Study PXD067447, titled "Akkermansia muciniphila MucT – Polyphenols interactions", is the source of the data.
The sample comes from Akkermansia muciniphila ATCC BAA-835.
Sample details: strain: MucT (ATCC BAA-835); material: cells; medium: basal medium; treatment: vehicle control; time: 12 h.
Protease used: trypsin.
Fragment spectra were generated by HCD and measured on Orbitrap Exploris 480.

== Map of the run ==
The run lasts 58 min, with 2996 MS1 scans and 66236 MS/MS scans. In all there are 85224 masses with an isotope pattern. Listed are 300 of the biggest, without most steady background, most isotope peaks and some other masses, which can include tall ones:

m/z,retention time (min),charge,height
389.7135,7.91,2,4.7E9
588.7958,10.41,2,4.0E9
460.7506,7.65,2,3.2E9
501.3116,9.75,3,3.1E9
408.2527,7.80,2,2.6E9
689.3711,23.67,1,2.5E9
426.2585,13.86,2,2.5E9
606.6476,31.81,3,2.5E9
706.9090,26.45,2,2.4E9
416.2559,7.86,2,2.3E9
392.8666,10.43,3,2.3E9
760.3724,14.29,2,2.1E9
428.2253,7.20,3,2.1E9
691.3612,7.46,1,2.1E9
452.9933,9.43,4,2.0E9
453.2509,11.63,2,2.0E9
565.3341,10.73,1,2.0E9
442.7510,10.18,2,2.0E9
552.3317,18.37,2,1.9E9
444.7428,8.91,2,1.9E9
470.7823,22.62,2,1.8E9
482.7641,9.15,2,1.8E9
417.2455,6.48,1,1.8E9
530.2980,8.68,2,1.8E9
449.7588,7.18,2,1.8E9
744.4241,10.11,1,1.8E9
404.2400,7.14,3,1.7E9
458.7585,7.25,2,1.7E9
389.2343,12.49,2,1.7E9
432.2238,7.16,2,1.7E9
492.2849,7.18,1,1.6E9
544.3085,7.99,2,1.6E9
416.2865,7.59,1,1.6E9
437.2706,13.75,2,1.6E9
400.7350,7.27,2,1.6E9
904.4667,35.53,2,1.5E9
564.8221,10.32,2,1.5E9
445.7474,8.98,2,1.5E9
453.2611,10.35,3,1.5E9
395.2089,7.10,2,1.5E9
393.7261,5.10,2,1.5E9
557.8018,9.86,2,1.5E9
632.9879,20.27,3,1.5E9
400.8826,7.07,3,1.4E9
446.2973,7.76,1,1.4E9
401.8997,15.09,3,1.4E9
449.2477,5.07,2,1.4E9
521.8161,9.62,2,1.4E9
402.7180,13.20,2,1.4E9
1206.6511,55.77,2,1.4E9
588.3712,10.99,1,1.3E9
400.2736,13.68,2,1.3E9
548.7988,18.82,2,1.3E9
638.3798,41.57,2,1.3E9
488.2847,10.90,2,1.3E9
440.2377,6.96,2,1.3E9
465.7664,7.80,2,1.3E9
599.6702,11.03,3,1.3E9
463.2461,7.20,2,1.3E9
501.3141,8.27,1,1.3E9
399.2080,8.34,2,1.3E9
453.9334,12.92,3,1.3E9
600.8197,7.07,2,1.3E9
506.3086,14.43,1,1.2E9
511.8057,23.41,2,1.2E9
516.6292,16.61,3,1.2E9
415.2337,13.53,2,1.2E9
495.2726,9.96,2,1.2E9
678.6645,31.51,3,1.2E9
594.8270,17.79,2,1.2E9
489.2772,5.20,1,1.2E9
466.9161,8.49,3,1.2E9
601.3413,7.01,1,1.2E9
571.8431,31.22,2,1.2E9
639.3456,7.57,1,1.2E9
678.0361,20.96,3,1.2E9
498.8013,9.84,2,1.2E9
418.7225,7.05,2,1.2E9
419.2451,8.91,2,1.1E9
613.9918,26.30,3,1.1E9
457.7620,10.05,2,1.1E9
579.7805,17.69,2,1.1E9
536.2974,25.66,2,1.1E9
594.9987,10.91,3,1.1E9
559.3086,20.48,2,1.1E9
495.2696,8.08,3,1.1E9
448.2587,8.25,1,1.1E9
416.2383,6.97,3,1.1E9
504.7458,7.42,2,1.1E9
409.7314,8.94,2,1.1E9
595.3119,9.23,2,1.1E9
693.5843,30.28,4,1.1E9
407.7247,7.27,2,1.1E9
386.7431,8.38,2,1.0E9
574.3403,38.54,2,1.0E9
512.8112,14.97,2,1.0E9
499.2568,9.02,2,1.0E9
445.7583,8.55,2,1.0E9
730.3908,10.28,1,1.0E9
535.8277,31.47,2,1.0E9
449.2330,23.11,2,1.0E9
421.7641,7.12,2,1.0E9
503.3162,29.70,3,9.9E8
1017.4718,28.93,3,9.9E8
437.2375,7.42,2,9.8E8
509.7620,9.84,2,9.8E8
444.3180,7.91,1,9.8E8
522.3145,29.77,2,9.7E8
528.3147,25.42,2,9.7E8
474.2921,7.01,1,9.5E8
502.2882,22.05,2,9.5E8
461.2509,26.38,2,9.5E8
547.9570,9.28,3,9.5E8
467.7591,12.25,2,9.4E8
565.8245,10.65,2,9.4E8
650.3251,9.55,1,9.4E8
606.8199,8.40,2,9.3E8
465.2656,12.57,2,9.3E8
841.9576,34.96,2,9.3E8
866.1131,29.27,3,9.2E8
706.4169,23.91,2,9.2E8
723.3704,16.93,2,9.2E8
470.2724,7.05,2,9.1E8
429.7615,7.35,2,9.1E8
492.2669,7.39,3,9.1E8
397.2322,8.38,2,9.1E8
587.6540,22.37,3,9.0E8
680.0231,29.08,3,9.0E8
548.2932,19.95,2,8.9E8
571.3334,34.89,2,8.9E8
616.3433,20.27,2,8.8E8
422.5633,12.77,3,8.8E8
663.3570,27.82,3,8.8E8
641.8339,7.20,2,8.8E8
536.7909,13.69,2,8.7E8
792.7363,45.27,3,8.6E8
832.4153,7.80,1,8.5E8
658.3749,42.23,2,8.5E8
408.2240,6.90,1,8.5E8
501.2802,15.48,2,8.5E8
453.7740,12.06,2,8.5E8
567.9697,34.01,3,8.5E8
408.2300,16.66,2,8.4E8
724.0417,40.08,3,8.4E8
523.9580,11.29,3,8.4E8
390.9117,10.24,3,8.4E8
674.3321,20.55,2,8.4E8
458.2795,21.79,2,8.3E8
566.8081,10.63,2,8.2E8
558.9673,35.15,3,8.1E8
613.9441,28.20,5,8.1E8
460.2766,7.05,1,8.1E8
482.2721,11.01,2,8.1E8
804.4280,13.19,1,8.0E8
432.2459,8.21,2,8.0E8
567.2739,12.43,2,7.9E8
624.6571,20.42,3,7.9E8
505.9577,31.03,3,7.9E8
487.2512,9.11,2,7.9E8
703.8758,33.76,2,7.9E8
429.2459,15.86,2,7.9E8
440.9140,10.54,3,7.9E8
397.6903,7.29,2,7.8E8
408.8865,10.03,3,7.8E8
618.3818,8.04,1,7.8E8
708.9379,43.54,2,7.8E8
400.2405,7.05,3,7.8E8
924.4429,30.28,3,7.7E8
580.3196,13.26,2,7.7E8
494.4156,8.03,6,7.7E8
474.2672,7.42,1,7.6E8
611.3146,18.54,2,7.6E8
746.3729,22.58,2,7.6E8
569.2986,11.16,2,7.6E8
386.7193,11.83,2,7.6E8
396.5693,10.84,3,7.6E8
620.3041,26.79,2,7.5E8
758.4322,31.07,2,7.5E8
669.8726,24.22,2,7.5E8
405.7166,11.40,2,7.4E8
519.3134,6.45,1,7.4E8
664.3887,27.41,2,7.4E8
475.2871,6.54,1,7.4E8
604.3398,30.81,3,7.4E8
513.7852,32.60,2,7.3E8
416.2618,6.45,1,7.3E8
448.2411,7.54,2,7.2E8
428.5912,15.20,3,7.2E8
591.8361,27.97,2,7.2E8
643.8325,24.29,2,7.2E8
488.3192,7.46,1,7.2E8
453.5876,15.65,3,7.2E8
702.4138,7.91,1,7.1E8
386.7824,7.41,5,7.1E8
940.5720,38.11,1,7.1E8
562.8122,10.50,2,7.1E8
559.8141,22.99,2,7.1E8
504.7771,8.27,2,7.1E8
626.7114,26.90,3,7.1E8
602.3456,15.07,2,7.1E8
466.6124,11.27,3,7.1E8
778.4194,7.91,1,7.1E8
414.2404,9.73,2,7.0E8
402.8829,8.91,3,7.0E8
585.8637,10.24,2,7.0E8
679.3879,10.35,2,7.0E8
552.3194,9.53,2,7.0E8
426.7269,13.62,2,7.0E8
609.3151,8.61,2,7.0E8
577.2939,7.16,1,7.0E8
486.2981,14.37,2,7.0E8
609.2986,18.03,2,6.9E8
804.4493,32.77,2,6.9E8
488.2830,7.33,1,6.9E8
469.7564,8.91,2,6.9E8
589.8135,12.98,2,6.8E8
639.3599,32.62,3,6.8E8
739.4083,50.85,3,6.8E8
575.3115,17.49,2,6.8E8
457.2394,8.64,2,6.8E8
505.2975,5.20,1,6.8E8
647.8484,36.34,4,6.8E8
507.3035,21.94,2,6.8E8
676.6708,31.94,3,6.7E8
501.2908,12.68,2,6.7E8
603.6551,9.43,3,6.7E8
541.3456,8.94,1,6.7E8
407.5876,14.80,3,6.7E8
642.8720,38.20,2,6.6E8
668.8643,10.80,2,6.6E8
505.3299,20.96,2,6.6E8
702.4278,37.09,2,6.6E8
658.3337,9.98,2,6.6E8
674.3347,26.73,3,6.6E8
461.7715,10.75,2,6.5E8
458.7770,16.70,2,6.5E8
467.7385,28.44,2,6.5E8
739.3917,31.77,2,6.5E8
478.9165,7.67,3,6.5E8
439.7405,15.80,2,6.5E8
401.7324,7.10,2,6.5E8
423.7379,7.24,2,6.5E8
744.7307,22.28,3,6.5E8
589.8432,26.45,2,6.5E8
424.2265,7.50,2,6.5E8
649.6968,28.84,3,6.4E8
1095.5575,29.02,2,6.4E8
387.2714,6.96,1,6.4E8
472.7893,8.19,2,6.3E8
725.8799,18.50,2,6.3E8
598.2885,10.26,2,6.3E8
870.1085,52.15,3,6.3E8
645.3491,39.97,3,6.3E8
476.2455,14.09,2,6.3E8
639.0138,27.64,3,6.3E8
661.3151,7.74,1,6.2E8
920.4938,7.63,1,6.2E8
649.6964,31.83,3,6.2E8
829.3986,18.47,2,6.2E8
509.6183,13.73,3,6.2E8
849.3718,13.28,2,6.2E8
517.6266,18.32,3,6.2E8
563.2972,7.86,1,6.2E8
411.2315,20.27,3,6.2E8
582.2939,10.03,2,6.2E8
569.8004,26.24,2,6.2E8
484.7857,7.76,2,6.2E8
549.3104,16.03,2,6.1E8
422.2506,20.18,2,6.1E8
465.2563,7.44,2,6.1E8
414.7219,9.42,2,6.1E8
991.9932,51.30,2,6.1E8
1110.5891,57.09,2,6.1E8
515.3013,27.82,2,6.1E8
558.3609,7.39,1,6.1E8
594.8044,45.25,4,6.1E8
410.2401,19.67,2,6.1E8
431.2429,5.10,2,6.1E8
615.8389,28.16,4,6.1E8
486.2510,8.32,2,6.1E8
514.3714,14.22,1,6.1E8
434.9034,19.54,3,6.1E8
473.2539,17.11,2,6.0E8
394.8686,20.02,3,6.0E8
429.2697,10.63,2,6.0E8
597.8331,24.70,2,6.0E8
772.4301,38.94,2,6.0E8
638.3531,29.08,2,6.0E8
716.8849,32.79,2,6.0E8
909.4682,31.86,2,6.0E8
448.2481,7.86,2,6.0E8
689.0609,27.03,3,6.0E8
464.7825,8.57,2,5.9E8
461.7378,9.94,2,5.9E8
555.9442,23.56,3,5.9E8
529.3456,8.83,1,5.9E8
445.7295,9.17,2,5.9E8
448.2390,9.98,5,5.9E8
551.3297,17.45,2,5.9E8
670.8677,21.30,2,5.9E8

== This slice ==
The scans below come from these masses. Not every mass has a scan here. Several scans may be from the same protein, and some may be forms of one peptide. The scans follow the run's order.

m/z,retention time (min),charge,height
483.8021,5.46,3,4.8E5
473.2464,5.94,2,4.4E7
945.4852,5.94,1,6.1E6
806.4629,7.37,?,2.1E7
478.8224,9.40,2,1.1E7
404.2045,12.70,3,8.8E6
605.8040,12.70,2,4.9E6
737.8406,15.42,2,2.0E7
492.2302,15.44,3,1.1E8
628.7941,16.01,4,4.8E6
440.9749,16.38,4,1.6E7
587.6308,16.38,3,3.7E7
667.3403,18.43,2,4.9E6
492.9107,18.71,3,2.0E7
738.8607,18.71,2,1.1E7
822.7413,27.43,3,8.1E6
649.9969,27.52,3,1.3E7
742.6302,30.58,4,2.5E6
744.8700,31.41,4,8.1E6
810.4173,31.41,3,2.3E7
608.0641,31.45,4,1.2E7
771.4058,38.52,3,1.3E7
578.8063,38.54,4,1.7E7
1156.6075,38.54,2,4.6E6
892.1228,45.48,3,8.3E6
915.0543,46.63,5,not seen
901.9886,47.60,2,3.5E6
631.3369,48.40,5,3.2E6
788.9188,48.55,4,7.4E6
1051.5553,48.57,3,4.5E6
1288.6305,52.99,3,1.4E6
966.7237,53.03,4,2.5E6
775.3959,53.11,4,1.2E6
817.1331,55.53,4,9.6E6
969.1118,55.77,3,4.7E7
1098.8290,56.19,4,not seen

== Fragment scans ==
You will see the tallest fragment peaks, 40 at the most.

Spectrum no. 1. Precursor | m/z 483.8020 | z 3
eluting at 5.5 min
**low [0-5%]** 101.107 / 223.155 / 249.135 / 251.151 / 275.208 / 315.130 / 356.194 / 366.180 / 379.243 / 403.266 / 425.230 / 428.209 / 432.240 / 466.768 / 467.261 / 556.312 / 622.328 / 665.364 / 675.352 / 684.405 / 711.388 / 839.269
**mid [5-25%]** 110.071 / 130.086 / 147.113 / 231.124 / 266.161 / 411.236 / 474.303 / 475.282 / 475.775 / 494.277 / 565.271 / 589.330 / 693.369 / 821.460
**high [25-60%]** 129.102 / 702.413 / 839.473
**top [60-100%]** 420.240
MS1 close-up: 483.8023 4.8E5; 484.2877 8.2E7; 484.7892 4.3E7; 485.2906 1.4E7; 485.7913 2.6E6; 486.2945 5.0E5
What each peak is: -
Top candidate: no reliable match
Some peaks fit a peptide that may have been co-isolated: KHLDAGAKK, charge 2, m/z 484.29; its peaks: 147.113 y1; 266.161 b2; 275.208 y2; 379.243 b3; 403.266 y4; 474.303 y5; 589.330 y6; 622.328 b6; 693.369 b7; 702.413 y7; 821.460 b8; 839.473 y8

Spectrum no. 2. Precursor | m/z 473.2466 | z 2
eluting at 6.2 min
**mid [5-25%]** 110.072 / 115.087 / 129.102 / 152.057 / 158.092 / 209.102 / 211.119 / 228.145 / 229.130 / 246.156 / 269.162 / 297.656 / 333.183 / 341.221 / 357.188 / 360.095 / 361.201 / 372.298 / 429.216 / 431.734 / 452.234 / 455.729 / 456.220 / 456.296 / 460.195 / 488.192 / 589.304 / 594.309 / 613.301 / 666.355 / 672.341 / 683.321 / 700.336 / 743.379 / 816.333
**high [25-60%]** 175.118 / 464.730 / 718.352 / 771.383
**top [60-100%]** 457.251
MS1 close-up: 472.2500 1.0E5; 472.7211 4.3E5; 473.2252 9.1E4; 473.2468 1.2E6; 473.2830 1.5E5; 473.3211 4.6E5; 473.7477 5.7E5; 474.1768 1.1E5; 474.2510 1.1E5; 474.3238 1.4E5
What each peak is: 175.118 y1 +R; 246.156 y2 +A; 333.183 y3 +S; 589.304 y5 +QQ; 718.352 y6 +E; 228.145 b2 +AR; 357.188 b3 +E; 613.301 b5 +QQ; 700.336 b6 +S; 771.383 b7 +A; 158.092 y1-NH3; 229.130 y2-NH3; 429.216 y7-NH3^2; 211.119 b2-NH3; 672.341 a6; 743.379 a7; 464.730 prec-NH3^2
Top candidate: AREQQSAR (0.99)

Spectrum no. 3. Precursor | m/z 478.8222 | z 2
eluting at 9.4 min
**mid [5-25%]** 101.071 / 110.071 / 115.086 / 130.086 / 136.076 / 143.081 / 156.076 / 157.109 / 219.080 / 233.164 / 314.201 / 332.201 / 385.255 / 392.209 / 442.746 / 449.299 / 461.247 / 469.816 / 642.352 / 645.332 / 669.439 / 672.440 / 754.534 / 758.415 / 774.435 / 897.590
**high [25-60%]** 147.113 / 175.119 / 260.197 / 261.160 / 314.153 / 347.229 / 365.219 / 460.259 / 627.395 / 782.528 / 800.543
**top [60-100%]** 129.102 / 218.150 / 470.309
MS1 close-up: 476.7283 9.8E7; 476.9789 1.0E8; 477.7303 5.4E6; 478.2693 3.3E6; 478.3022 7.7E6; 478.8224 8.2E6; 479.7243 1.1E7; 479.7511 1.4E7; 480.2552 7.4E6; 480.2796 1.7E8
What each peak is: 175.119 y1 +R; 672.440 y6; 800.543 y7 +K; 669.439 b6; 782.528 b7 +L; 157.109 y1-H2O; 754.534 a7; 469.816 prec-H2O^2; 470.309 prec-NH3^2
Top candidate: RKVSVVLR (0.98)

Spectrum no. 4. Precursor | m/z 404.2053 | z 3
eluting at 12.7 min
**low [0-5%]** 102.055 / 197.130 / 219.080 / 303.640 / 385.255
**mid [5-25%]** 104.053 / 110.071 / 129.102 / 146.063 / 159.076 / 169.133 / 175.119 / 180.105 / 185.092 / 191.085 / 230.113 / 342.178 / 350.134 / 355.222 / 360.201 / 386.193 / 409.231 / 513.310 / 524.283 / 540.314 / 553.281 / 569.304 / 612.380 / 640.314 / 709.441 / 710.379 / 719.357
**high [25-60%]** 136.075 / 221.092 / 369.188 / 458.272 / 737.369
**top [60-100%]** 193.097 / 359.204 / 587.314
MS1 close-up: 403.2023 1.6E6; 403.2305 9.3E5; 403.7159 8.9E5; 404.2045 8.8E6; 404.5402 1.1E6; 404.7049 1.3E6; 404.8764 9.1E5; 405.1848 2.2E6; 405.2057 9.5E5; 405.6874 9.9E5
What each peak is: 175.119 y1 +R; 409.231 y3 +PH; 553.281 y5 +GS; 640.314 y6 +S; 737.369 y7 +P; 369.188 y7^2; 219.080 b2 +MS; 719.357 y7-H2O; 191.085 a2; 230.113 SAA internal; 104.053 immonium M; 110.071 immonium H
Top candidate: MSAALPSGSPHR (0.99)

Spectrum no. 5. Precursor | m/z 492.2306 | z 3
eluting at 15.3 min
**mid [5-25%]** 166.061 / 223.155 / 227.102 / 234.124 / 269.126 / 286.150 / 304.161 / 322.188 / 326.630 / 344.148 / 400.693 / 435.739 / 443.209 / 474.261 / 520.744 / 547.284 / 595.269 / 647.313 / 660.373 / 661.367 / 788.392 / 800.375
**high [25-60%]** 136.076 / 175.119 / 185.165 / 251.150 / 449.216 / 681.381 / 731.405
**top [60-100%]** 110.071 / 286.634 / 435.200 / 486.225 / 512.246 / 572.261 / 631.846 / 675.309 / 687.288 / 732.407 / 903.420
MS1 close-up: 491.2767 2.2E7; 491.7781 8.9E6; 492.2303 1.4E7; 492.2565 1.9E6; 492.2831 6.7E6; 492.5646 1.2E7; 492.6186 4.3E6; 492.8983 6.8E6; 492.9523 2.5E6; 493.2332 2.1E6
What each peak is: 175.119 y1 +R; 304.161 y2 +E; 435.200 y3 +M; 572.261 y4 +H; 286.634 y4^2; 687.288 y5 +D; 344.148 y5^2; 800.375 y6 +L; 400.693 y6^2; 595.269 y9^2 +PEY; 449.216 y10^3 +R; 286.150 b2 +ER; 512.246 b4 +PE; 675.309 b5 +Y; 788.392 b6 +L; 903.420 b7 +D; 520.744 b8^2 +H; 269.126 b2-NH3; 443.209 b7-H2O^2; 647.313 a5; 486.225 prec-H2O^3; 227.102 PE internal; 110.071 immonium H; 136.076 immonium Y
Top candidate: ERPEYLDHMER (0.99)

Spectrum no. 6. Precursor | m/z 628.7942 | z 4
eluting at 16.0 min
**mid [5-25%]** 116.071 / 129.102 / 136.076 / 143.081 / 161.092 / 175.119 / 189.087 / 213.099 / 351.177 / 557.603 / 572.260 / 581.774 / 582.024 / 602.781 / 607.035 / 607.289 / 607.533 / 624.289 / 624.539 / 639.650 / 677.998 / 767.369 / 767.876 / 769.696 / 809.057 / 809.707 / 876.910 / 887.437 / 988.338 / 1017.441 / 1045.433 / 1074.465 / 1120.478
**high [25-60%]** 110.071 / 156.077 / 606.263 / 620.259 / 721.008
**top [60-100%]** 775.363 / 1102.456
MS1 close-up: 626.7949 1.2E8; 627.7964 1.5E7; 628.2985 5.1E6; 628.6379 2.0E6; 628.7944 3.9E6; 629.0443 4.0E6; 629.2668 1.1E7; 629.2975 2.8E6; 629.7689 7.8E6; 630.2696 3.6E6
What each peak is: 175.119 y1 +R; 572.260 y4 +HME; 639.650 y15^3; 677.998 y16^3 +D; 721.008 y17^3 +E; 581.774 y18^4 +Y; 607.035 y19^4 +T; 189.087 b2 +ST; 775.363 b13^2; 1074.465 y8-H2O; 161.092 a2; 624.289 prec-H2O^4; 624.539 prec-NH3^4; 110.071 immonium H; 136.076 immonium Y; 582.024 y18^4 iso1; 607.289 y19^4 iso1
Top candidate: STYEDKASRERPEYLDHMER (0.90)

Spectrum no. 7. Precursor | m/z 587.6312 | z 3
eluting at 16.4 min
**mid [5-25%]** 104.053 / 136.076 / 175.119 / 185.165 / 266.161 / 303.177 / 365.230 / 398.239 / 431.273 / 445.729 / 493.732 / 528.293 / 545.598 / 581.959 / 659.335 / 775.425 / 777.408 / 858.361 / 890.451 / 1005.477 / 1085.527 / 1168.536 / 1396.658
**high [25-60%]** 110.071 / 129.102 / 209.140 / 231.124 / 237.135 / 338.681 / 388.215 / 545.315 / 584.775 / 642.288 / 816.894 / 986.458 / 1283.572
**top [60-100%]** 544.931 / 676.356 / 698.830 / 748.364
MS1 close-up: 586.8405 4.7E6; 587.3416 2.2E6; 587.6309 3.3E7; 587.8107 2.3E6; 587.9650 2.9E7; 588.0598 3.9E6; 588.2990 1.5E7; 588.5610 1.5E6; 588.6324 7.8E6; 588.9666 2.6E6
What each peak is: 175.119 y1 +R; 303.177 y2 +Q; 431.273 y3 +K; 545.315 y4 +N; 676.356 y5 +M; 338.681 y5^2; 775.425 y6 +V; 388.215 y6^2; 890.451 y7 +D; 445.729 y7^2; 1005.477 y8 +D; 1168.536 y9 +Y; 584.775 y9^2; 1283.572 y10 +D; 642.288 y10^2; 1396.658 y11 +L; 698.830 y11^2; 748.364 y12^2 +V; 816.894 y13^2 +H; 544.931 y13^3; 266.161 b2 +KH; 365.230 b3 +V; 986.458 b8; 493.732 b8^2; 1085.527 b9 +V; 528.293 y4-NH3; 659.335 y5-NH3; 581.959 prec-NH3^3; 209.140 HV-CO internal; 237.135 HV internal; 104.053 immonium M; 110.071 immonium H; 136.076 immonium Y
Top candidate: KHVLDYDDVMNKQR (0.99)

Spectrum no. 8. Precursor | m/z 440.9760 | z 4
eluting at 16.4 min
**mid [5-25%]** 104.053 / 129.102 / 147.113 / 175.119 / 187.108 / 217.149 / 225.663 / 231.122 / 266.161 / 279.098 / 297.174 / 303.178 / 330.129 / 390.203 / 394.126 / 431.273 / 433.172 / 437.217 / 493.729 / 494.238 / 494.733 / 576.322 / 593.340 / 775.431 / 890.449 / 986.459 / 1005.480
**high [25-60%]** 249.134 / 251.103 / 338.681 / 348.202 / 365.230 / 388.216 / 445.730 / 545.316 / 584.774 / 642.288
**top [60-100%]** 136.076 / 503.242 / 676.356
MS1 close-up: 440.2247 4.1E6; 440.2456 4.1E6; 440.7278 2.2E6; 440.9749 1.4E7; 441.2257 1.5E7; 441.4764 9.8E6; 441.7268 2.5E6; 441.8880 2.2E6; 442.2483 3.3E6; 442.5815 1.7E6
The same neutral mass as scan 7, in a different charge state and at about the same time. The peaks in common include scan 7's y5^2, y6, y6^2, y7, y7^2, y8, y9^2 and y10^2.
What each peak is: 175.119 y1 +R; 303.178 y2 +Q; 431.273 y3 +K; 545.316 y4 +N; 676.356 y5 +M; 338.681 y5^2; 775.431 y6 +V; 388.216 y6^2; 890.449 y7 +D; 445.730 y7^2; 1005.480 y8 +D; 503.242 y8^2; 584.774 y9^2 +Y; 642.288 y10^2 +D; 266.161 b2 +KH; 365.230 b3 +V; 593.340 b5 +LD; 297.174 b5^2; 986.459 b8 +YDD; 493.729 b8^2; 437.217 y7-NH3^2; 494.238 y8-H2O^2; 494.733 y8-NH3^2; 249.134 b2-NH3; 348.202 b3-NH3; 251.103 DY-CO internal; 279.098 DY internal; 330.129 DDV internal; 394.126 DYD internal; 104.053 immonium M; 136.076 immonium Y
Top candidate: KHVLDYDDVMNKQR (0.99)

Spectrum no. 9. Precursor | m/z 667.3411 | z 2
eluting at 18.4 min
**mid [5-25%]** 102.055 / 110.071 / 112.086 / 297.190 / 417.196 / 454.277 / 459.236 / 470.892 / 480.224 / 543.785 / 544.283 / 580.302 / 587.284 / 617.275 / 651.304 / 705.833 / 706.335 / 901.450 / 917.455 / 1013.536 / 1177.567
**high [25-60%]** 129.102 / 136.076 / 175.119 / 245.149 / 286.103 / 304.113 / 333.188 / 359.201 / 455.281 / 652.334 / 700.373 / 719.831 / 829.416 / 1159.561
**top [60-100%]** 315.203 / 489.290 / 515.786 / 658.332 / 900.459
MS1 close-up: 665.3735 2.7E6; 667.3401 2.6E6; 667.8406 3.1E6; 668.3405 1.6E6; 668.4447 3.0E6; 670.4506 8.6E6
What each peak is: 175.119 y1 +R; 333.188 y3 +AS; 489.290 y4 +R; 359.201 y6^2 +LD; 459.236 y8^2 +AE; 515.786 y9^2 +L; 580.302 y10^2 +E; 304.113 b3 +SSE; 417.196 b4 +L; 617.275 b6 +AE; 1159.561 b11; 587.284 y5-NH3; 700.373 y6-NH3; 829.416 y7-NH3; 900.459 y8-NH3; 1013.536 y9-NH3; 286.103 b3-H2O; 658.332 prec-H2O^2; 102.055 immonium E; 112.086 immonium R-NH3
Top candidate: SSELAELDRASR (0.99)

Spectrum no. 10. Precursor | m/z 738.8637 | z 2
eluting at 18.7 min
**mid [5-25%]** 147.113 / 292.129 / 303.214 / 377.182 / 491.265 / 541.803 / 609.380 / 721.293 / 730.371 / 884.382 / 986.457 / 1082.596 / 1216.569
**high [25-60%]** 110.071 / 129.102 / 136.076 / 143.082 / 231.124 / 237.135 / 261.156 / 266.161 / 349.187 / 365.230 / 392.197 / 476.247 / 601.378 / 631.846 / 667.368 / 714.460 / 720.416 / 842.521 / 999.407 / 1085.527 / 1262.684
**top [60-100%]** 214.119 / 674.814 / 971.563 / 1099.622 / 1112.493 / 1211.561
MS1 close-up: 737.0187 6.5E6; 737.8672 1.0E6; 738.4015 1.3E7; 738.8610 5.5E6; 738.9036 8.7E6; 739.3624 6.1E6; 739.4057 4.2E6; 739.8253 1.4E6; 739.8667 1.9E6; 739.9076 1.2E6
Compared with scan 7, this peptide measures about 284.16 Da lighter. Recurring here: scan 7's b2, b3, b8 and b9. Moved by the same mass: that scan's y3 to 147.113 (y1 here), y4 to 261.156 (y2 here), y5 to 392.197 (y3 here), y6 to 491.265 (y4 here), y9 to 884.382 (y7 here).
What each peak is: 147.113 y1 +K; 261.156 y2 +N; 392.197 y3 +M; 491.265 y4 +V; 884.382 y7 +YDD; 999.407 y8 +D; 1112.493 y9 +L; 1211.561 y10 +V; 674.814 y11^2 +H; 266.161 b2 +KH; 365.230 b3 +V; 986.457 b8; 1085.527 b9 +V; 1216.569 b10 +M; 129.102 y1-H2O; 110.071 immonium H; 136.076 immonium Y
Top candidate: KHVLDYDDVMNK (0.99)
Probably co-isolated: AAAYQEQINAIRK, charge 2, m/z 738.40; its peaks: 143.082 b2; 214.119 b3; 303.214 y2; 377.182 b4; 601.378 y5; 714.460 y6; 842.521 y7; 971.563 y8; 1099.622 y9; 1262.684 y10

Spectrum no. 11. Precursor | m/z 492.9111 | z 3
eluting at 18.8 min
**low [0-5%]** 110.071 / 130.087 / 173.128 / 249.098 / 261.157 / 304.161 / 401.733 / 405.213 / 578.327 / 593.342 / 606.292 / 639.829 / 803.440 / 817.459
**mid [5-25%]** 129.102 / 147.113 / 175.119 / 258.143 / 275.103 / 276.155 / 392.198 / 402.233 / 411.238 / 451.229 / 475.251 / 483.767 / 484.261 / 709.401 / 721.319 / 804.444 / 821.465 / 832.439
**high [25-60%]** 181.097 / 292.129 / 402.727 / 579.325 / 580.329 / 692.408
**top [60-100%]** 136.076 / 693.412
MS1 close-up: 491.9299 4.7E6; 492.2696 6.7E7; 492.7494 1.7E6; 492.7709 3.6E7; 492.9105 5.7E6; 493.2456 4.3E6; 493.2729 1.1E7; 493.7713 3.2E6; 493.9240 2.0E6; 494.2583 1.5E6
Same neutral mass as scan 10, in a different charge state and at about the same time. Recurring here: scan 10's y1, y2 and y3.
What each peak is: 147.113 y1 +K; 261.157 y2 +N; 392.198 y3 +M; 606.292 y5 +DV; 721.319 y6 +D; 593.342 b5; 129.102 y1-H2O; 130.087 y1-NH3; 110.071 immonium H; 136.076 immonium Y
Top candidate: KHVLDYDDVMNK (0.99)

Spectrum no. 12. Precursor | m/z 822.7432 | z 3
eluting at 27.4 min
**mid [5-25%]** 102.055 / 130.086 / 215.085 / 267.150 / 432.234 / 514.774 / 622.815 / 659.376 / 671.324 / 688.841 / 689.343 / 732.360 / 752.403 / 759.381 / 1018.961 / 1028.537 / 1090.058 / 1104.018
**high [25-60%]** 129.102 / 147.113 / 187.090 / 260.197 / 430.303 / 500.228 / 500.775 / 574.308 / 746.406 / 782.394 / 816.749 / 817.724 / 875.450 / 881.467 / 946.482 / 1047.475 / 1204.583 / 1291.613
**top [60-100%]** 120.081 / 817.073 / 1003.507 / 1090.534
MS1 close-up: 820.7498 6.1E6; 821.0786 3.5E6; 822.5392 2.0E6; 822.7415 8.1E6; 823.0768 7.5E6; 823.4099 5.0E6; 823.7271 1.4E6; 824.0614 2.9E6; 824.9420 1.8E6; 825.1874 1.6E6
What each peak is: 147.113 y1 +K; 260.197 y2 +L; 430.303 y4 +GL; 1018.961 b19^2; 1047.475 b20^2 +G; 1104.018 b21^2 +L; 129.102 y1-H2O; 130.086 y1-NH3; 817.073 prec-NH3^3; 102.055 immonium E
Top candidate: RNAVICESSAIDSGM(+15.99)DGWKGLLK (0.55)

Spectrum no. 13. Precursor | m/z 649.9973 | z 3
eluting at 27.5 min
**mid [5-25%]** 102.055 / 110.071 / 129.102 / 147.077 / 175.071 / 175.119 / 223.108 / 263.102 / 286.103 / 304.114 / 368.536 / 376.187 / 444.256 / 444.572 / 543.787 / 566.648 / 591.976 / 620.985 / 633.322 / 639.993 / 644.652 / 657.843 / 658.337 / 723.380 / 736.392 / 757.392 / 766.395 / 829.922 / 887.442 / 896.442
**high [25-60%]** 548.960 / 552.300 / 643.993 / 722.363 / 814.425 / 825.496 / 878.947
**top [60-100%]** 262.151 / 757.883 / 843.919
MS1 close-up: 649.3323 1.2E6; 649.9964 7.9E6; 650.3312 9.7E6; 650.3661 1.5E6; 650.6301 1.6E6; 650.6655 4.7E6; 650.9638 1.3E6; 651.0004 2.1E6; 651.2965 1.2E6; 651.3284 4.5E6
Compared with scan 9, the neutral mass is about 614.30 Da heavier. Shared peaks include scan 9's b3 and y1. Moved by the same mass, divided by the ion's charge: that scan's y8^2 to 766.395 (y13^2 here).
What each peak is: 175.119 y1 +R; 262.151 y2 +S; 633.322 y5 +EIE; 552.300 y9^2; 766.395 y13^2; 548.960 y14^3 +L; 591.976 y15^3 +E; 620.985 y16^3 +S; 175.071 b2 +SS; 304.114 b3 +E; 658.337 b12^2; 843.919 b15^2 +EIE; 887.442 b16^2 +S; 543.787 y9-NH3^2; 657.843 y11-NH3^2; 722.363 y12-NH3^2; 757.392 y13-H2O^2; 757.883 y13-NH3^2; 814.425 y14-NH3^2; 878.947 y15-NH3^2; 286.103 b3-H2O; 147.077 a2; 643.993 prec-H2O^3; 102.055 immonium E
Top candidate: SSELAELDRASREIESR (0.90)

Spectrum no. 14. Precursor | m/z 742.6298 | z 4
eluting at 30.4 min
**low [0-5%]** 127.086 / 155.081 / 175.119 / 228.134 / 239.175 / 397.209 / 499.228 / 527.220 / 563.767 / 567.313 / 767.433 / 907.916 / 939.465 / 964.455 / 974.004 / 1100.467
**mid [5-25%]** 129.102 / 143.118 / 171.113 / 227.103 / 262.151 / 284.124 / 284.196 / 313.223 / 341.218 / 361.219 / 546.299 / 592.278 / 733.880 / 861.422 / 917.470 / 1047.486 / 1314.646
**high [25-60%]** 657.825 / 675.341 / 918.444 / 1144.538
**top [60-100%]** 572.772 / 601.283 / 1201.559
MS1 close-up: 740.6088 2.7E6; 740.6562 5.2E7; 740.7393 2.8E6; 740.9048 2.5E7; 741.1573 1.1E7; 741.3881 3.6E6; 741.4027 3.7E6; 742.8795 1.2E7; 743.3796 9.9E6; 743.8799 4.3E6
What each peak is: 917.470 y18^2; 974.004 y19^2 +I; 129.102 y1-H2O
Top candidate: QAEPEQAPAVISDATTIGEGYKPAVAEPK (0.60)

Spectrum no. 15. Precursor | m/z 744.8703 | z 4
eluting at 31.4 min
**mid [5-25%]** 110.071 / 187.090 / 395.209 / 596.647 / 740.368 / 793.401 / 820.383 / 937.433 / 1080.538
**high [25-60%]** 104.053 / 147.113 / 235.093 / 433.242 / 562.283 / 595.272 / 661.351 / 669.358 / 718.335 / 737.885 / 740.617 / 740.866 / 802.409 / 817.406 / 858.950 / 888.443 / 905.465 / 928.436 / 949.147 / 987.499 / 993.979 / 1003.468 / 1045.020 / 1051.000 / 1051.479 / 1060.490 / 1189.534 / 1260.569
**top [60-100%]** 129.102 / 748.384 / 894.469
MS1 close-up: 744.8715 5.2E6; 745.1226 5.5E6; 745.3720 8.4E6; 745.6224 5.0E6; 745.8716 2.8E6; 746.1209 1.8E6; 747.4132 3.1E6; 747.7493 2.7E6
What each peak is: 147.113 y1 +K; 433.242 y4 +SAQ; 562.283 y5 +E; 661.351 y6 +V; 748.384 y7 +S; 669.358 y12^2; 737.885 y13^2 +H; 802.409 y14^2 +E; 858.950 y15^2 +L; 894.469 y16^2 +A; 596.647 y16^3; 987.499 y18^2 +GE; 1045.020 y19^2 +D; 1080.538 y20^2 +A; 905.465 y25^3; 949.147 y26^3 +M; 718.335 b6; 817.406 b7 +V; 888.443 b8 +A; 1003.468 b9 +D; 1060.490 b10 +G; 1189.534 b11 +E; 595.272 b11^2; 1260.569 b12 +A; 820.383 b15^2 +LEH; 937.433 b17^2 +SF; 993.979 b18^2 +L; 1051.000 b19^2 +N; 129.102 y1-H2O; 793.401 y14-H2O^2; 928.436 b17-H2O^2; 235.093 a2; 740.368 prec-H2O^4; 740.617 prec-NH3^4; 104.053 immonium M; 110.071 immonium H; 740.866 prec-NH3^4 iso1
Top candidate: MMERLGVADGEALEHSFLNKSVESAQK (0.99)

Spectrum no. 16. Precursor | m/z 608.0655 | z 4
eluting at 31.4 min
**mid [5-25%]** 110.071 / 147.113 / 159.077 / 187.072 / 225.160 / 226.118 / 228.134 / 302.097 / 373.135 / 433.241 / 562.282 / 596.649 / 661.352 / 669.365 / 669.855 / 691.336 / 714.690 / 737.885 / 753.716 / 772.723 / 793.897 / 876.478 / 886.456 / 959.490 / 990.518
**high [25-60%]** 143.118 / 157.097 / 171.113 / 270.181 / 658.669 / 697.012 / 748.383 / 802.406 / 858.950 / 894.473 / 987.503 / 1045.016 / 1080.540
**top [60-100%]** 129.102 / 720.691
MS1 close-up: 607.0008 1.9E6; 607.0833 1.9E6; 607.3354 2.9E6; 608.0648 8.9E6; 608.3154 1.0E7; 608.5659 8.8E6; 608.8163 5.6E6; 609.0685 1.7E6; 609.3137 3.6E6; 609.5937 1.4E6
Compared with scan 15, the neutral mass is about 547.22 Da lighter. The peaks in common include that scan's y13^2, y14^2, y15^2, y16^2, y16^3, y18^2, y19^2 and y20^2. Moved by the same mass: scan 15's b6 to 171.113 (b2 here), b7 to 270.181 (b3 here).
What each peak is: 147.113 y1 +K; 433.241 y4 +SAQ; 562.282 y5 +E; 661.352 y6 +V; 748.383 y7 +S; 876.478 y8 +K; 990.518 y9 +N; 669.365 y12^2 +SFL; 737.885 y13^2 +H; 802.406 y14^2 +E; 858.950 y15^2 +L; 894.473 y16^2 +A; 596.649 y16^3; 987.503 y18^2 +GE; 658.669 y18^3; 1045.016 y19^2 +D; 697.012 y19^3; 1080.540 y20^2 +A; 720.691 y20^3; 753.716 y21^3 +V; 772.723 y22^3 +G; 171.113 b2 +LG; 270.181 b3 +V; 129.102 y1-H2O; 793.897 y14-NH3^2; 143.118 a2; 157.097 GV internal; 159.077 SA internal; 187.072 AD internal; 228.134 LN internal; 302.097 DGE internal; 373.135 ADGE internal; 110.071 immonium H
Top candidate: LGVADGEALEHSFLNKSVESAQK (0.99)

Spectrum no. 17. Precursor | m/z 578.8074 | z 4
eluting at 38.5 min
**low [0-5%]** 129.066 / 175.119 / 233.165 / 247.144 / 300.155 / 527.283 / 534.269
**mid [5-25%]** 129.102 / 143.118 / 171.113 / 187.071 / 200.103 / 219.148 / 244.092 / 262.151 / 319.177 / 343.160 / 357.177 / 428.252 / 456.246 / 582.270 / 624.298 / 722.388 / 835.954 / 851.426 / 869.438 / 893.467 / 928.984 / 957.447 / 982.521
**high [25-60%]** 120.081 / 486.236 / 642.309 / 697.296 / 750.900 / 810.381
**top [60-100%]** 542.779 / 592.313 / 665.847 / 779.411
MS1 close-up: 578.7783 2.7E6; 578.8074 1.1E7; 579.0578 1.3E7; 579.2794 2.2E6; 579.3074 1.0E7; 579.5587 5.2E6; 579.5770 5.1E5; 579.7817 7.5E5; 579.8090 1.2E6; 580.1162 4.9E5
What each peak is: 175.119 y1 +R; 262.151 y2 +S; 486.236 y8^2; 542.779 y9^2 +L; 592.313 y10^2 +V; 665.847 y11^2 +F; 722.388 y12^2 +L; 750.900 y13^2 +G; 779.411 y14^2 +G; 835.954 y15^2 +L; 893.467 y16^2 +D; 928.984 y17^2 +A; 171.113 b2 +LG; 300.155 b3 +E; 357.177 b4 +G; 456.246 b5 +V; 527.283 b6 +A; 642.309 b7 +D; 869.438 b10 +LGG; 982.521 b11 +L; 534.269 y9-NH3^2; 624.298 b7-H2O; 851.426 b10-H2O; 143.118 a2; 428.252 a5; 187.071 GE internal; 219.148 FV-CO internal; 244.092 GEG internal; 247.144 FV internal; 343.160 GEGV internal; 120.081 immonium F
Top candidate: LGEGVADLGGLFVLGTERHESR (0.99)

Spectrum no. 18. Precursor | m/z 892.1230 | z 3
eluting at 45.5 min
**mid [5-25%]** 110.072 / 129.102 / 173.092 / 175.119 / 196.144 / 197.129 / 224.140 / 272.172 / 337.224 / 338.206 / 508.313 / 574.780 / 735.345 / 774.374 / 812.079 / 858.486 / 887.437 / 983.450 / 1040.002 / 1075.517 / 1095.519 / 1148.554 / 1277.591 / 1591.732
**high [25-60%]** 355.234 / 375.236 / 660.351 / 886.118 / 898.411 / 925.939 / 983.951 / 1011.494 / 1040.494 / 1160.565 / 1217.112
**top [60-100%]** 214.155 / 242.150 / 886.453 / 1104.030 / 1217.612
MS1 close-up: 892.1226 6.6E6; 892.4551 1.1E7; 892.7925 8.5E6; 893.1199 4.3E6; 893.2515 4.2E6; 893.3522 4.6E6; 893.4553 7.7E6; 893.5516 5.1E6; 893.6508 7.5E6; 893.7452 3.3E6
What each peak is: 175.119 y1 +R; 375.236 y3 +SL; 735.345 y6 +NMD; 898.411 y7 +Y; 1011.494 y8 +L; 1148.554 y9 +H; 574.780 y9^2; 1277.591 y10 +E; 1591.732 y12 +WQ; 925.939 y14^2 +KM; 983.450 y15^2 +D; 1040.002 y16^2 +I; 1075.517 y17^2 +A; 1104.030 y18^2 +G; 1160.565 y19^2 +L; 1217.112 y20^2 +I; 242.150 b2 +QI; 355.234 b3 +I; 1095.519 y18-NH3^2; 224.140 b2-H2O; 337.224 b3-H2O; 338.206 b3-NH3; 508.313 b5-NH3; 214.155 a2; 886.118 prec-H2O^3; 886.453 prec-NH3^3; 110.072 immonium H; 983.951 y15^2 iso1; 1040.494 y16^2 iso1; 1217.612 y20^2 iso1
Top candidate: QIILGAIDKMWQEHLYNMDSLR (0.99)

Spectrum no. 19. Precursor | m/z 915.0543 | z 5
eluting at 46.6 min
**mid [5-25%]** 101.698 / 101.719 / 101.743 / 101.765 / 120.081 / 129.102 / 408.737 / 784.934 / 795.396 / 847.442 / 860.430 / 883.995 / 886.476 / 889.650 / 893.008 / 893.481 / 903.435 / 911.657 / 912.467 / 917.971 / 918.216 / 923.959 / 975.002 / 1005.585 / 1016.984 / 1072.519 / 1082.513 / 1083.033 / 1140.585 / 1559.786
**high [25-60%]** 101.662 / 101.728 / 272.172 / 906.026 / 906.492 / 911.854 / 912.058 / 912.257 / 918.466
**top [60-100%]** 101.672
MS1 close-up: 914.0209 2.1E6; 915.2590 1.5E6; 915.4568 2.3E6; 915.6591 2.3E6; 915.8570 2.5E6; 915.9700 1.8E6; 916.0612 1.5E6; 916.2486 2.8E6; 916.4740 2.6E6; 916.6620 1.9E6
What each peak is: 408.737 y7^2; 795.396 y13^2; 923.959 y15^2 +QE; 1016.984 y16^2 +W; 1082.513 y17^2 +M; 903.435 b7; 1140.585 b19^2; 911.657 prec-NH3^5; 911.854 prec-NH3^5 iso1; 912.058 prec-NH3^5 iso2; 912.257 prec-NH3^5 iso3
Top candidate: ERPEYLDHMERQIILGAIDKMWQEHLYNMDSLREGVR (0.60)

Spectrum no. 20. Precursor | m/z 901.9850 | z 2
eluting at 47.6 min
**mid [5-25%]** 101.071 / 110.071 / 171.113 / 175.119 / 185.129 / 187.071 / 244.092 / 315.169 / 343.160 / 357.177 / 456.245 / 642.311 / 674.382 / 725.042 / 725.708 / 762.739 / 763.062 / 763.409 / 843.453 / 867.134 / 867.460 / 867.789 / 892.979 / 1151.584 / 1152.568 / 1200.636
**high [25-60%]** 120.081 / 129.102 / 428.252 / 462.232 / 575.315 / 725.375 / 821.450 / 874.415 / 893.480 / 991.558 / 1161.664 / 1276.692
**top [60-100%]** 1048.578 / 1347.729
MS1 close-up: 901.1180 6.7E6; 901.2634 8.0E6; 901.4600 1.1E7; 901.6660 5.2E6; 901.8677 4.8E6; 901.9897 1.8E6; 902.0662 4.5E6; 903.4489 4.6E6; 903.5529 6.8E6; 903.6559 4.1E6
Relative to scan 17, this peptide measures about 509.25 Da lighter. The peaks in common include that scan's b2, b4, b5, b7 and y1.
What each peak is: 175.119 y1 +R; 462.232 y4 +GTE; 575.315 y5 +L; 674.382 y6 +V; 821.450 y7 +F; 991.558 y9 +GL; 1048.578 y10 +G; 1161.664 y11 +L; 1276.692 y12 +D; 1347.729 y13 +A; 171.113 b2 +LG; 357.177 b4 +EG; 456.245 b5 +V; 642.311 b7 +AD; 428.252 a5; 892.979 prec-H2O^2; 893.480 prec-NH3^2; 187.071 GE internal; 244.092 GEG internal; 343.160 GEGV internal; 120.081 immonium F
Top candidate: LGEGVADLGGLFVLGTER (0.99)

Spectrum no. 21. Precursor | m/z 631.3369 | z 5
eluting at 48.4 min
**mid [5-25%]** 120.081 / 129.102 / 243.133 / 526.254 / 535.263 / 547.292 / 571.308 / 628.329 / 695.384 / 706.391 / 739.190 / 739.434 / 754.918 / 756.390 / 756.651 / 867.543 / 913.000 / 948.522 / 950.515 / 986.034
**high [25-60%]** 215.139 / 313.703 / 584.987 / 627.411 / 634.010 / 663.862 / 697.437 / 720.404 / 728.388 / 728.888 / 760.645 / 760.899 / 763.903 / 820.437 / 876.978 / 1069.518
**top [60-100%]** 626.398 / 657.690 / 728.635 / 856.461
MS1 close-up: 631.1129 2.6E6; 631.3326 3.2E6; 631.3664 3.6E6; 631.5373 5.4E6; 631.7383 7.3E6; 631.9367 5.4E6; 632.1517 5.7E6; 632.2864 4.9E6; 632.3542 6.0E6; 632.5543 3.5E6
What each peak is: 763.903 y13^2; 820.437 y14^2 +I; 547.292 y14^3; 876.978 y15^2 +L; 584.987 y15^3; 950.515 y16^2 +F; 634.010 y16^3; 986.034 y17^2 +A; 657.690 y17^3; 695.384 y18^3 +I; 243.133 b2 +LE; 1069.518 b9; 535.263 b9^2; 720.404 b6-H2O; 526.254 b9-H2O^2; 215.139 a2; 120.081 immonium F
Top candidate: LEERPIDDTIAFLIDKVKSTYEDKASR (0.90)

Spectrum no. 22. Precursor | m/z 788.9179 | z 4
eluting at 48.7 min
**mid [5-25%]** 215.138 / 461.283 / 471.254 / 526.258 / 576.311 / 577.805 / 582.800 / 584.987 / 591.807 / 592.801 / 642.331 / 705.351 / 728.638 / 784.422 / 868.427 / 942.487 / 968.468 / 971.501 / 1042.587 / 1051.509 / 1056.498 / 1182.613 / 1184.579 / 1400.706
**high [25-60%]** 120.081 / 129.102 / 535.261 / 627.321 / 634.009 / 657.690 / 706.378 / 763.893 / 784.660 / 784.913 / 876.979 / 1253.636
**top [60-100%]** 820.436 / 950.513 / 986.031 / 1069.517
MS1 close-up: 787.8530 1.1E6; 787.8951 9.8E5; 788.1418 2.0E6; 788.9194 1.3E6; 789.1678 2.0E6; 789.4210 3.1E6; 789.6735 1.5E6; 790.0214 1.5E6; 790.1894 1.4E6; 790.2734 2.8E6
Same neutral mass as scan 21, at another charge and at about the same time. The peaks in common include scan 21's y13^2, y14^2, y15^2, y15^3, y16^2, y16^3, y17^2 and y17^3.
What each peak is: 461.283 y4; 576.311 y5 +D; 705.351 y6 +E; 1056.498 y9 +STY; 1184.579 y10 +K; 592.801 y10^2; 642.331 y11^2 +V; 706.378 y12^2 +K; 471.254 y12^3; 763.893 y13^2 +D; 820.436 y14^2 +I; 876.979 y15^2 +L; 584.987 y15^3; 950.513 y16^2 +F; 634.009 y16^3; 986.031 y17^2 +A; 657.690 y17^3; 968.468 b8; 1069.517 b9 +T; 535.261 b9^2; 591.807 b10^2 +I; 1253.636 b11 +A; 627.321 b11^2; 1400.706 b12 +F; 1051.509 b9-H2O; 526.258 b9-H2O^2; 582.800 b10-H2O^2; 215.138 a2; 784.422 prec-H2O^4; 784.660 prec-NH3^4; 120.081 immonium F; 784.913 prec-NH3^4 iso1
Top candidate: LEERPIDDTIAFLIDKVKSTYEDKASR (0.99)

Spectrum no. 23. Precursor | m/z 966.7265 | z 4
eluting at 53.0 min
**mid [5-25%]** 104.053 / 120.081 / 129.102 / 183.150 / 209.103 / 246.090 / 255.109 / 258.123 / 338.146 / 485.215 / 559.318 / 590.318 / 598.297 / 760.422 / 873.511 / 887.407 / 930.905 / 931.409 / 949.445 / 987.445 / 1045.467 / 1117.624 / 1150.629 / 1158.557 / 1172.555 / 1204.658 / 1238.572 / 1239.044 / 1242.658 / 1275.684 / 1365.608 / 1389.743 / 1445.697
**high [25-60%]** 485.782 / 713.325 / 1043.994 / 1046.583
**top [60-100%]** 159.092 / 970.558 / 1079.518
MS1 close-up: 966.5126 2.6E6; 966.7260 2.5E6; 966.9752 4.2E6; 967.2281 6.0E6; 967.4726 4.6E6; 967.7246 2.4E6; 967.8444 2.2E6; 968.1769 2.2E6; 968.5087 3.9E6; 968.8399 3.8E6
What each peak is: 590.318 y6; 760.422 y8 +GL; 873.511 y9 +L; 970.558 y10 +P; 485.782 y10^2; 1117.624 y11 +F; 559.318 y11^2; 1204.658 y12 +S; 1275.684 y13 +A; 1389.743 y14 +N; 209.103 b2 +AH; 338.146 b3 +E; 485.215 b4 +F; 598.297 b5 +L; 713.325 b6 +D; 930.905 b17^2; 987.445 b18^2 +L; 1043.994 b19^2 +L; 1079.518 b20^2 +A; 1172.555 b21^2 +W; 887.407 b24^3 +MNA; 129.102 y1-H2O; 1365.608 b25-NH3^2; 246.090 MN internal; 258.123 AW internal; 104.053 immonium M; 120.081 immonium F; 159.092 immonium W; 931.409 b17^2 iso1
Top candidate: AHEFLDPDAEGVTHPDELLAWMNASFPLGLTAEAAK (0.90)

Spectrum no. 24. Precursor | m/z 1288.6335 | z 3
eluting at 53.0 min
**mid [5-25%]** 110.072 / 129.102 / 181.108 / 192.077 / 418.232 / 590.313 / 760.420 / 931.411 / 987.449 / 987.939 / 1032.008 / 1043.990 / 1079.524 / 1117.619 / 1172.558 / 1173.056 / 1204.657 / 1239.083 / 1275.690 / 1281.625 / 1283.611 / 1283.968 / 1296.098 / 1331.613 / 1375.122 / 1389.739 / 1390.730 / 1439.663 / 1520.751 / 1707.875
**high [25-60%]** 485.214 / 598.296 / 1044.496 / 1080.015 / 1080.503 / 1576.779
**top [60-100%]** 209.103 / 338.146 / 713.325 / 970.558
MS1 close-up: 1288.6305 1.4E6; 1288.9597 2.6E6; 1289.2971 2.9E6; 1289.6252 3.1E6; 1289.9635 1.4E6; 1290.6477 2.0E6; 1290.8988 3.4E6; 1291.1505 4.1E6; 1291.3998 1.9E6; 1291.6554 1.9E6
The same neutral mass as scan 23, at another charge and at about the same time. Shared peaks include that scan's b21^2, y6, y8, y10, y11, y12, y13 and y14.
What each peak is: 418.232 y4; 590.313 y6 +TA; 760.420 y8 +GL; 970.558 y10 +PL; 1117.619 y11 +F; 1204.657 y12 +S; 1275.690 y13 +A; 1389.739 y14 +N; 209.103 b2 +AH; 338.146 b3 +E; 485.214 b4 +F; 598.296 b5 +L; 713.325 b6 +D; 987.449 b18^2; 1043.990 b19^2 +L; 1172.558 b21^2 +AW; 129.102 y1-H2O; 181.108 a2; 110.072 immonium H; 1044.496 b19^2 iso1; 1173.056 b21^2 iso1; 1390.730 y14 iso1
Top candidate: AHEFLDPDAEGVTHPDELLAWMNASFPLGLTAEAAK (0.90)

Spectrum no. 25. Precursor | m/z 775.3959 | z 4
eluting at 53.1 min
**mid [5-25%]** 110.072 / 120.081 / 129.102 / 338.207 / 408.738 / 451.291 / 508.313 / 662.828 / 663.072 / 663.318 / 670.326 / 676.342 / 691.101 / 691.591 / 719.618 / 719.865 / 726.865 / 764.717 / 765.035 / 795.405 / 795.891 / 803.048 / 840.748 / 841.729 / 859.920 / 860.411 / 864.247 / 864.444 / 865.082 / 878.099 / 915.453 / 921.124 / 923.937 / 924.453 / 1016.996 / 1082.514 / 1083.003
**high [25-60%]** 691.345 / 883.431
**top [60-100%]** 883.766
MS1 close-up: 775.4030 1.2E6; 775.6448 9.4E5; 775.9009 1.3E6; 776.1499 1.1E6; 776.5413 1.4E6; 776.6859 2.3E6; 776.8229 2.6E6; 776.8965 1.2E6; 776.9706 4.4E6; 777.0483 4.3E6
What each peak is: 408.738 y7^2; 670.326 y11^2; 726.865 y12^2 +L; 795.405 y13^2 +H; 859.920 y14^2 +E; 923.937 y15^2 +Q; 1016.996 y16^2 +W; 1082.514 y17^2 +M; 764.717 y18^3 +K; 803.048 y19^3 +D; 840.748 y20^3 +I; 883.431 y22^3 +GA; 921.124 y23^3 +L; 338.207 b3 +(-17.03)-QII; 451.291 b4 +L; 508.313 b5 +G; 110.072 immonium H; 883.766 y22^3 iso1
Top candidate: (-17.03)-QIILGAIDKMWQEHLYNMDSLREGVR (0.99)

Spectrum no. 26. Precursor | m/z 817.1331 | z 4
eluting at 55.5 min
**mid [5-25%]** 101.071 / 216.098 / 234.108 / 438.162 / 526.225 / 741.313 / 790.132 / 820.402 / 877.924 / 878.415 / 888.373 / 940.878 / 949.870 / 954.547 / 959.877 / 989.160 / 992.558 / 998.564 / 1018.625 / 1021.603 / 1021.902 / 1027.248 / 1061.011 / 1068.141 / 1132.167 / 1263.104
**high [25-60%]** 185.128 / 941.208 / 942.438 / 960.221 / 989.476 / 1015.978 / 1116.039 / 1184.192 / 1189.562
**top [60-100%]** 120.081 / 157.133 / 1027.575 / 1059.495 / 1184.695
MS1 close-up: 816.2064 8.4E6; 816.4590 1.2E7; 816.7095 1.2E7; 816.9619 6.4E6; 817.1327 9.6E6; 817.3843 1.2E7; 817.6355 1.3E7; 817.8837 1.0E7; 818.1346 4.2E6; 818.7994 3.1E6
What each peak is: 820.402 y14^2; 877.924 y15^2 +D; 942.438 y16^2 +E; 1015.978 y17^2 +F; 1059.495 y18^2 +S; 1116.039 y19^2 +I; 1189.562 y20^2 +F; 1263.104 y21^2 +F; 526.225 b6; 741.313 b8 +SQ; 888.373 b9 +F; 438.162 b5-NH3; 101.071 a1; 216.098 GAS internal; 120.081 immonium F
Top candidate: QGDPGASQFFISFEDDLMRNFGAAERMTK (0.90)

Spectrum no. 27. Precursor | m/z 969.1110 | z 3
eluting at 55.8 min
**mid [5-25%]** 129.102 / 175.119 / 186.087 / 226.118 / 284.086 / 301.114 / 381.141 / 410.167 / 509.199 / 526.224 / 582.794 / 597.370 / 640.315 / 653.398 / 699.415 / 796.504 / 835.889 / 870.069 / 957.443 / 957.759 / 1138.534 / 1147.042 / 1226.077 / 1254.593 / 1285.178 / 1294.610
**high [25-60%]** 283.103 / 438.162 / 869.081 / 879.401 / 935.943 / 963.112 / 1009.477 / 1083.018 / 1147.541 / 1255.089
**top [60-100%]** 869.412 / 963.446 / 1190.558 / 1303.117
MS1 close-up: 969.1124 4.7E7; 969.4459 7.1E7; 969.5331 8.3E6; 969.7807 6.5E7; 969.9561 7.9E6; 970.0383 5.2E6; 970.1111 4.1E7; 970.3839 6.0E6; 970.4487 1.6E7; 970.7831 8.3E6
Compared with scan 26, the neutral mass is about 360.19 Da lighter. Shared peaks include scan 26's b6. Shifted by that mass, divided by the ion's charge: scan 26's y14^2 to 640.315 (y11^2 here), y17^2 to 835.889 (y14^2 here), y18^2 to 879.401 (y15^2 here), y19^2 to 935.943 (y16^2 here), y20^2 to 1009.477 (y17^2 here).
What each peak is: 175.119 y1 +R; 582.794 y10^2; 640.315 y11^2 +D; 835.889 y14^2 +FED; 879.401 y15^2 +S; 935.943 y16^2 +I; 1009.477 y17^2 +F; 1083.018 y18^2 +F; 1147.042 y19^2 +Q; 1190.558 y20^2 +S; 1226.077 y21^2 +A; 1254.593 y22^2 +G; 1303.117 y23^2 +P; 869.081 y23^3; 186.087 b2 +QG; 301.114 b3 +D; 526.224 b6 +PGA; 1138.534 y19-NH3^2; 1294.610 y23-NH3^2; 283.103 b3-H2O; 284.086 b3-NH3; 381.141 b4-NH3; 438.162 b5-NH3; 509.199 b6-NH3; 963.112 prec-H2O^3; 963.446 prec-NH3^3; 226.118 PGA internal; 869.412 y23^3 iso1; 1147.541 y19^2 iso1; 1255.089 y22^2 iso1
Top candidate: QGDPGASQFFISFEDDLMRNFGAAER (0.99)

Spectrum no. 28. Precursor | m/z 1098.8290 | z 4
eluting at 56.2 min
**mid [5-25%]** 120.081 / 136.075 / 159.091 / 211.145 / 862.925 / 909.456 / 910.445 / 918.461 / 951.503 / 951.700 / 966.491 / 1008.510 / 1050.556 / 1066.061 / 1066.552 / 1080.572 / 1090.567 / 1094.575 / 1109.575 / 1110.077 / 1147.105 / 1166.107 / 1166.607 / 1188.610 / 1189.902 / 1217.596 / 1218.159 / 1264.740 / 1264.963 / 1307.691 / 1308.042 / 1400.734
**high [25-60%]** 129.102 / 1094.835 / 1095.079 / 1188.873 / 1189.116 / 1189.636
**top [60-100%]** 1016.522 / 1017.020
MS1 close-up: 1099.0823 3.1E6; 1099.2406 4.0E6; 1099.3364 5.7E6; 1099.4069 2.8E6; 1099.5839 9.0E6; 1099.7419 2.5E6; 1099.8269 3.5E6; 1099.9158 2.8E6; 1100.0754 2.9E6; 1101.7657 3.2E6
What each peak is: -
Top candidate: no reliable match

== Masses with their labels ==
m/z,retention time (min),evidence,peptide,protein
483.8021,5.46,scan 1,unknown,-
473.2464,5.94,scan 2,AREQQSAR,secA
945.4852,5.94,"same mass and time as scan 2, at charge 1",AREQQSAR,secA
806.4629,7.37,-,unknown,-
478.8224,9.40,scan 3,RKVSVVLR,secA
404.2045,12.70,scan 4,MSAALPSGSPHR,Glycosyl transferase family 1 (A0AAP8NLF7)
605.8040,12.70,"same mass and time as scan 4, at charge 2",MSAALPSGSPHR,Glycosyl transferase family 1 (A0AAP8NLF7)
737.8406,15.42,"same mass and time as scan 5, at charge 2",ERPEYLDHMER,secA
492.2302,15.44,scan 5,ERPEYLDHMER,secA
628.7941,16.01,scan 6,STYEDKASRERPEYLDHMER,secA
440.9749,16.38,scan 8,KHVLDYDDVMNKQR,secA
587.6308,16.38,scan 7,KHVLDYDDVMNKQR,secA
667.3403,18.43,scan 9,SSELAELDRASR,Uncharacterized protein (B2UMP6)
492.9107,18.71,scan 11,KHVLDYDDVMNK,secA
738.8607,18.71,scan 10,KHVLDYDDVMNK,secA
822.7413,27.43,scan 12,RNAVICESSAIDSGM(+15.99)DGWKGLLK (uncertain),"Glycosyl transferase family 1 (A0AAP8NLF7), if the peptide is right"
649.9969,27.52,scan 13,SSELAELDRASREIESR,Uncharacterized protein (B2UMP6)
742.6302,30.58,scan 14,QAEPEQAPAVISDATTIGEGYKPAVAEPK (uncertain),"secA, if the peptide is right"
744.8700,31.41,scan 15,MMERLGVADGEALEHSFLNKSVESAQK,secA
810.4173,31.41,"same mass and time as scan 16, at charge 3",LGVADGEALEHSFLNKSVESAQK,secA
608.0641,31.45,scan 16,LGVADGEALEHSFLNKSVESAQK,secA
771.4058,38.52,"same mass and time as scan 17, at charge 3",LGEGVADLGGLFVLGTERHESR,secA
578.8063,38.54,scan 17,LGEGVADLGGLFVLGTERHESR,secA
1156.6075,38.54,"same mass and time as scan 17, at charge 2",LGEGVADLGGLFVLGTERHESR,secA
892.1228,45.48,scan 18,QIILGAIDKMWQEHLYNMDSLR,secA
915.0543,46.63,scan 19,ERPEYLDHMERQIILGAIDKMWQEHLYNMDSLREGVR (uncertain),"secA, if the peptide is right"
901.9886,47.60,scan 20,LGEGVADLGGLFVLGTER,secA
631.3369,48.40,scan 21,LEERPIDDTIAFLIDKVKSTYEDKASR,secA
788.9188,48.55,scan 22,LEERPIDDTIAFLIDKVKSTYEDKASR,secA
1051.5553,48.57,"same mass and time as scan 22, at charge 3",LEERPIDDTIAFLIDKVKSTYEDKASR,secA
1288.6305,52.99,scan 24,AHEFLDPDAEGVTHPDELLAWMNASFPLGLTAEAAK,secA
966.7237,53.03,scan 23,AHEFLDPDAEGVTHPDELLAWMNASFPLGLTAEAAK,secA
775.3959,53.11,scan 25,(-17.03)-QIILGAIDKMWQEHLYNMDSLREGVR,secA
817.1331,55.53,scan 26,QGDPGASQFFISFEDDLMRNFGAAERMTK,secA
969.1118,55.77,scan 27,QGDPGASQFFISFEDDLMRNFGAAER,secA
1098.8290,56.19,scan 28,unknown,-

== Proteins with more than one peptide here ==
- Scans 2, 3, 5, 6, 7, 8, 10, 11, 15, 16, 17, 18, 20, 21, 22, 23, 24, 25, 26 and 27: 16 peptides of Protein translocase subunit SecA (secA, B2UPV6). These scans cover residues 688-709, 722-777, 788-801, 833-932, 1024-1031 and 1066-1073 of its 1117 residues. Scans 14 and 19 may belong here too.
- Scans 9 and 13: 2 peptides of Uncharacterized protein (Amuc_1784, B2UMP6). These scans cover residues 10-26 of its 110 residues.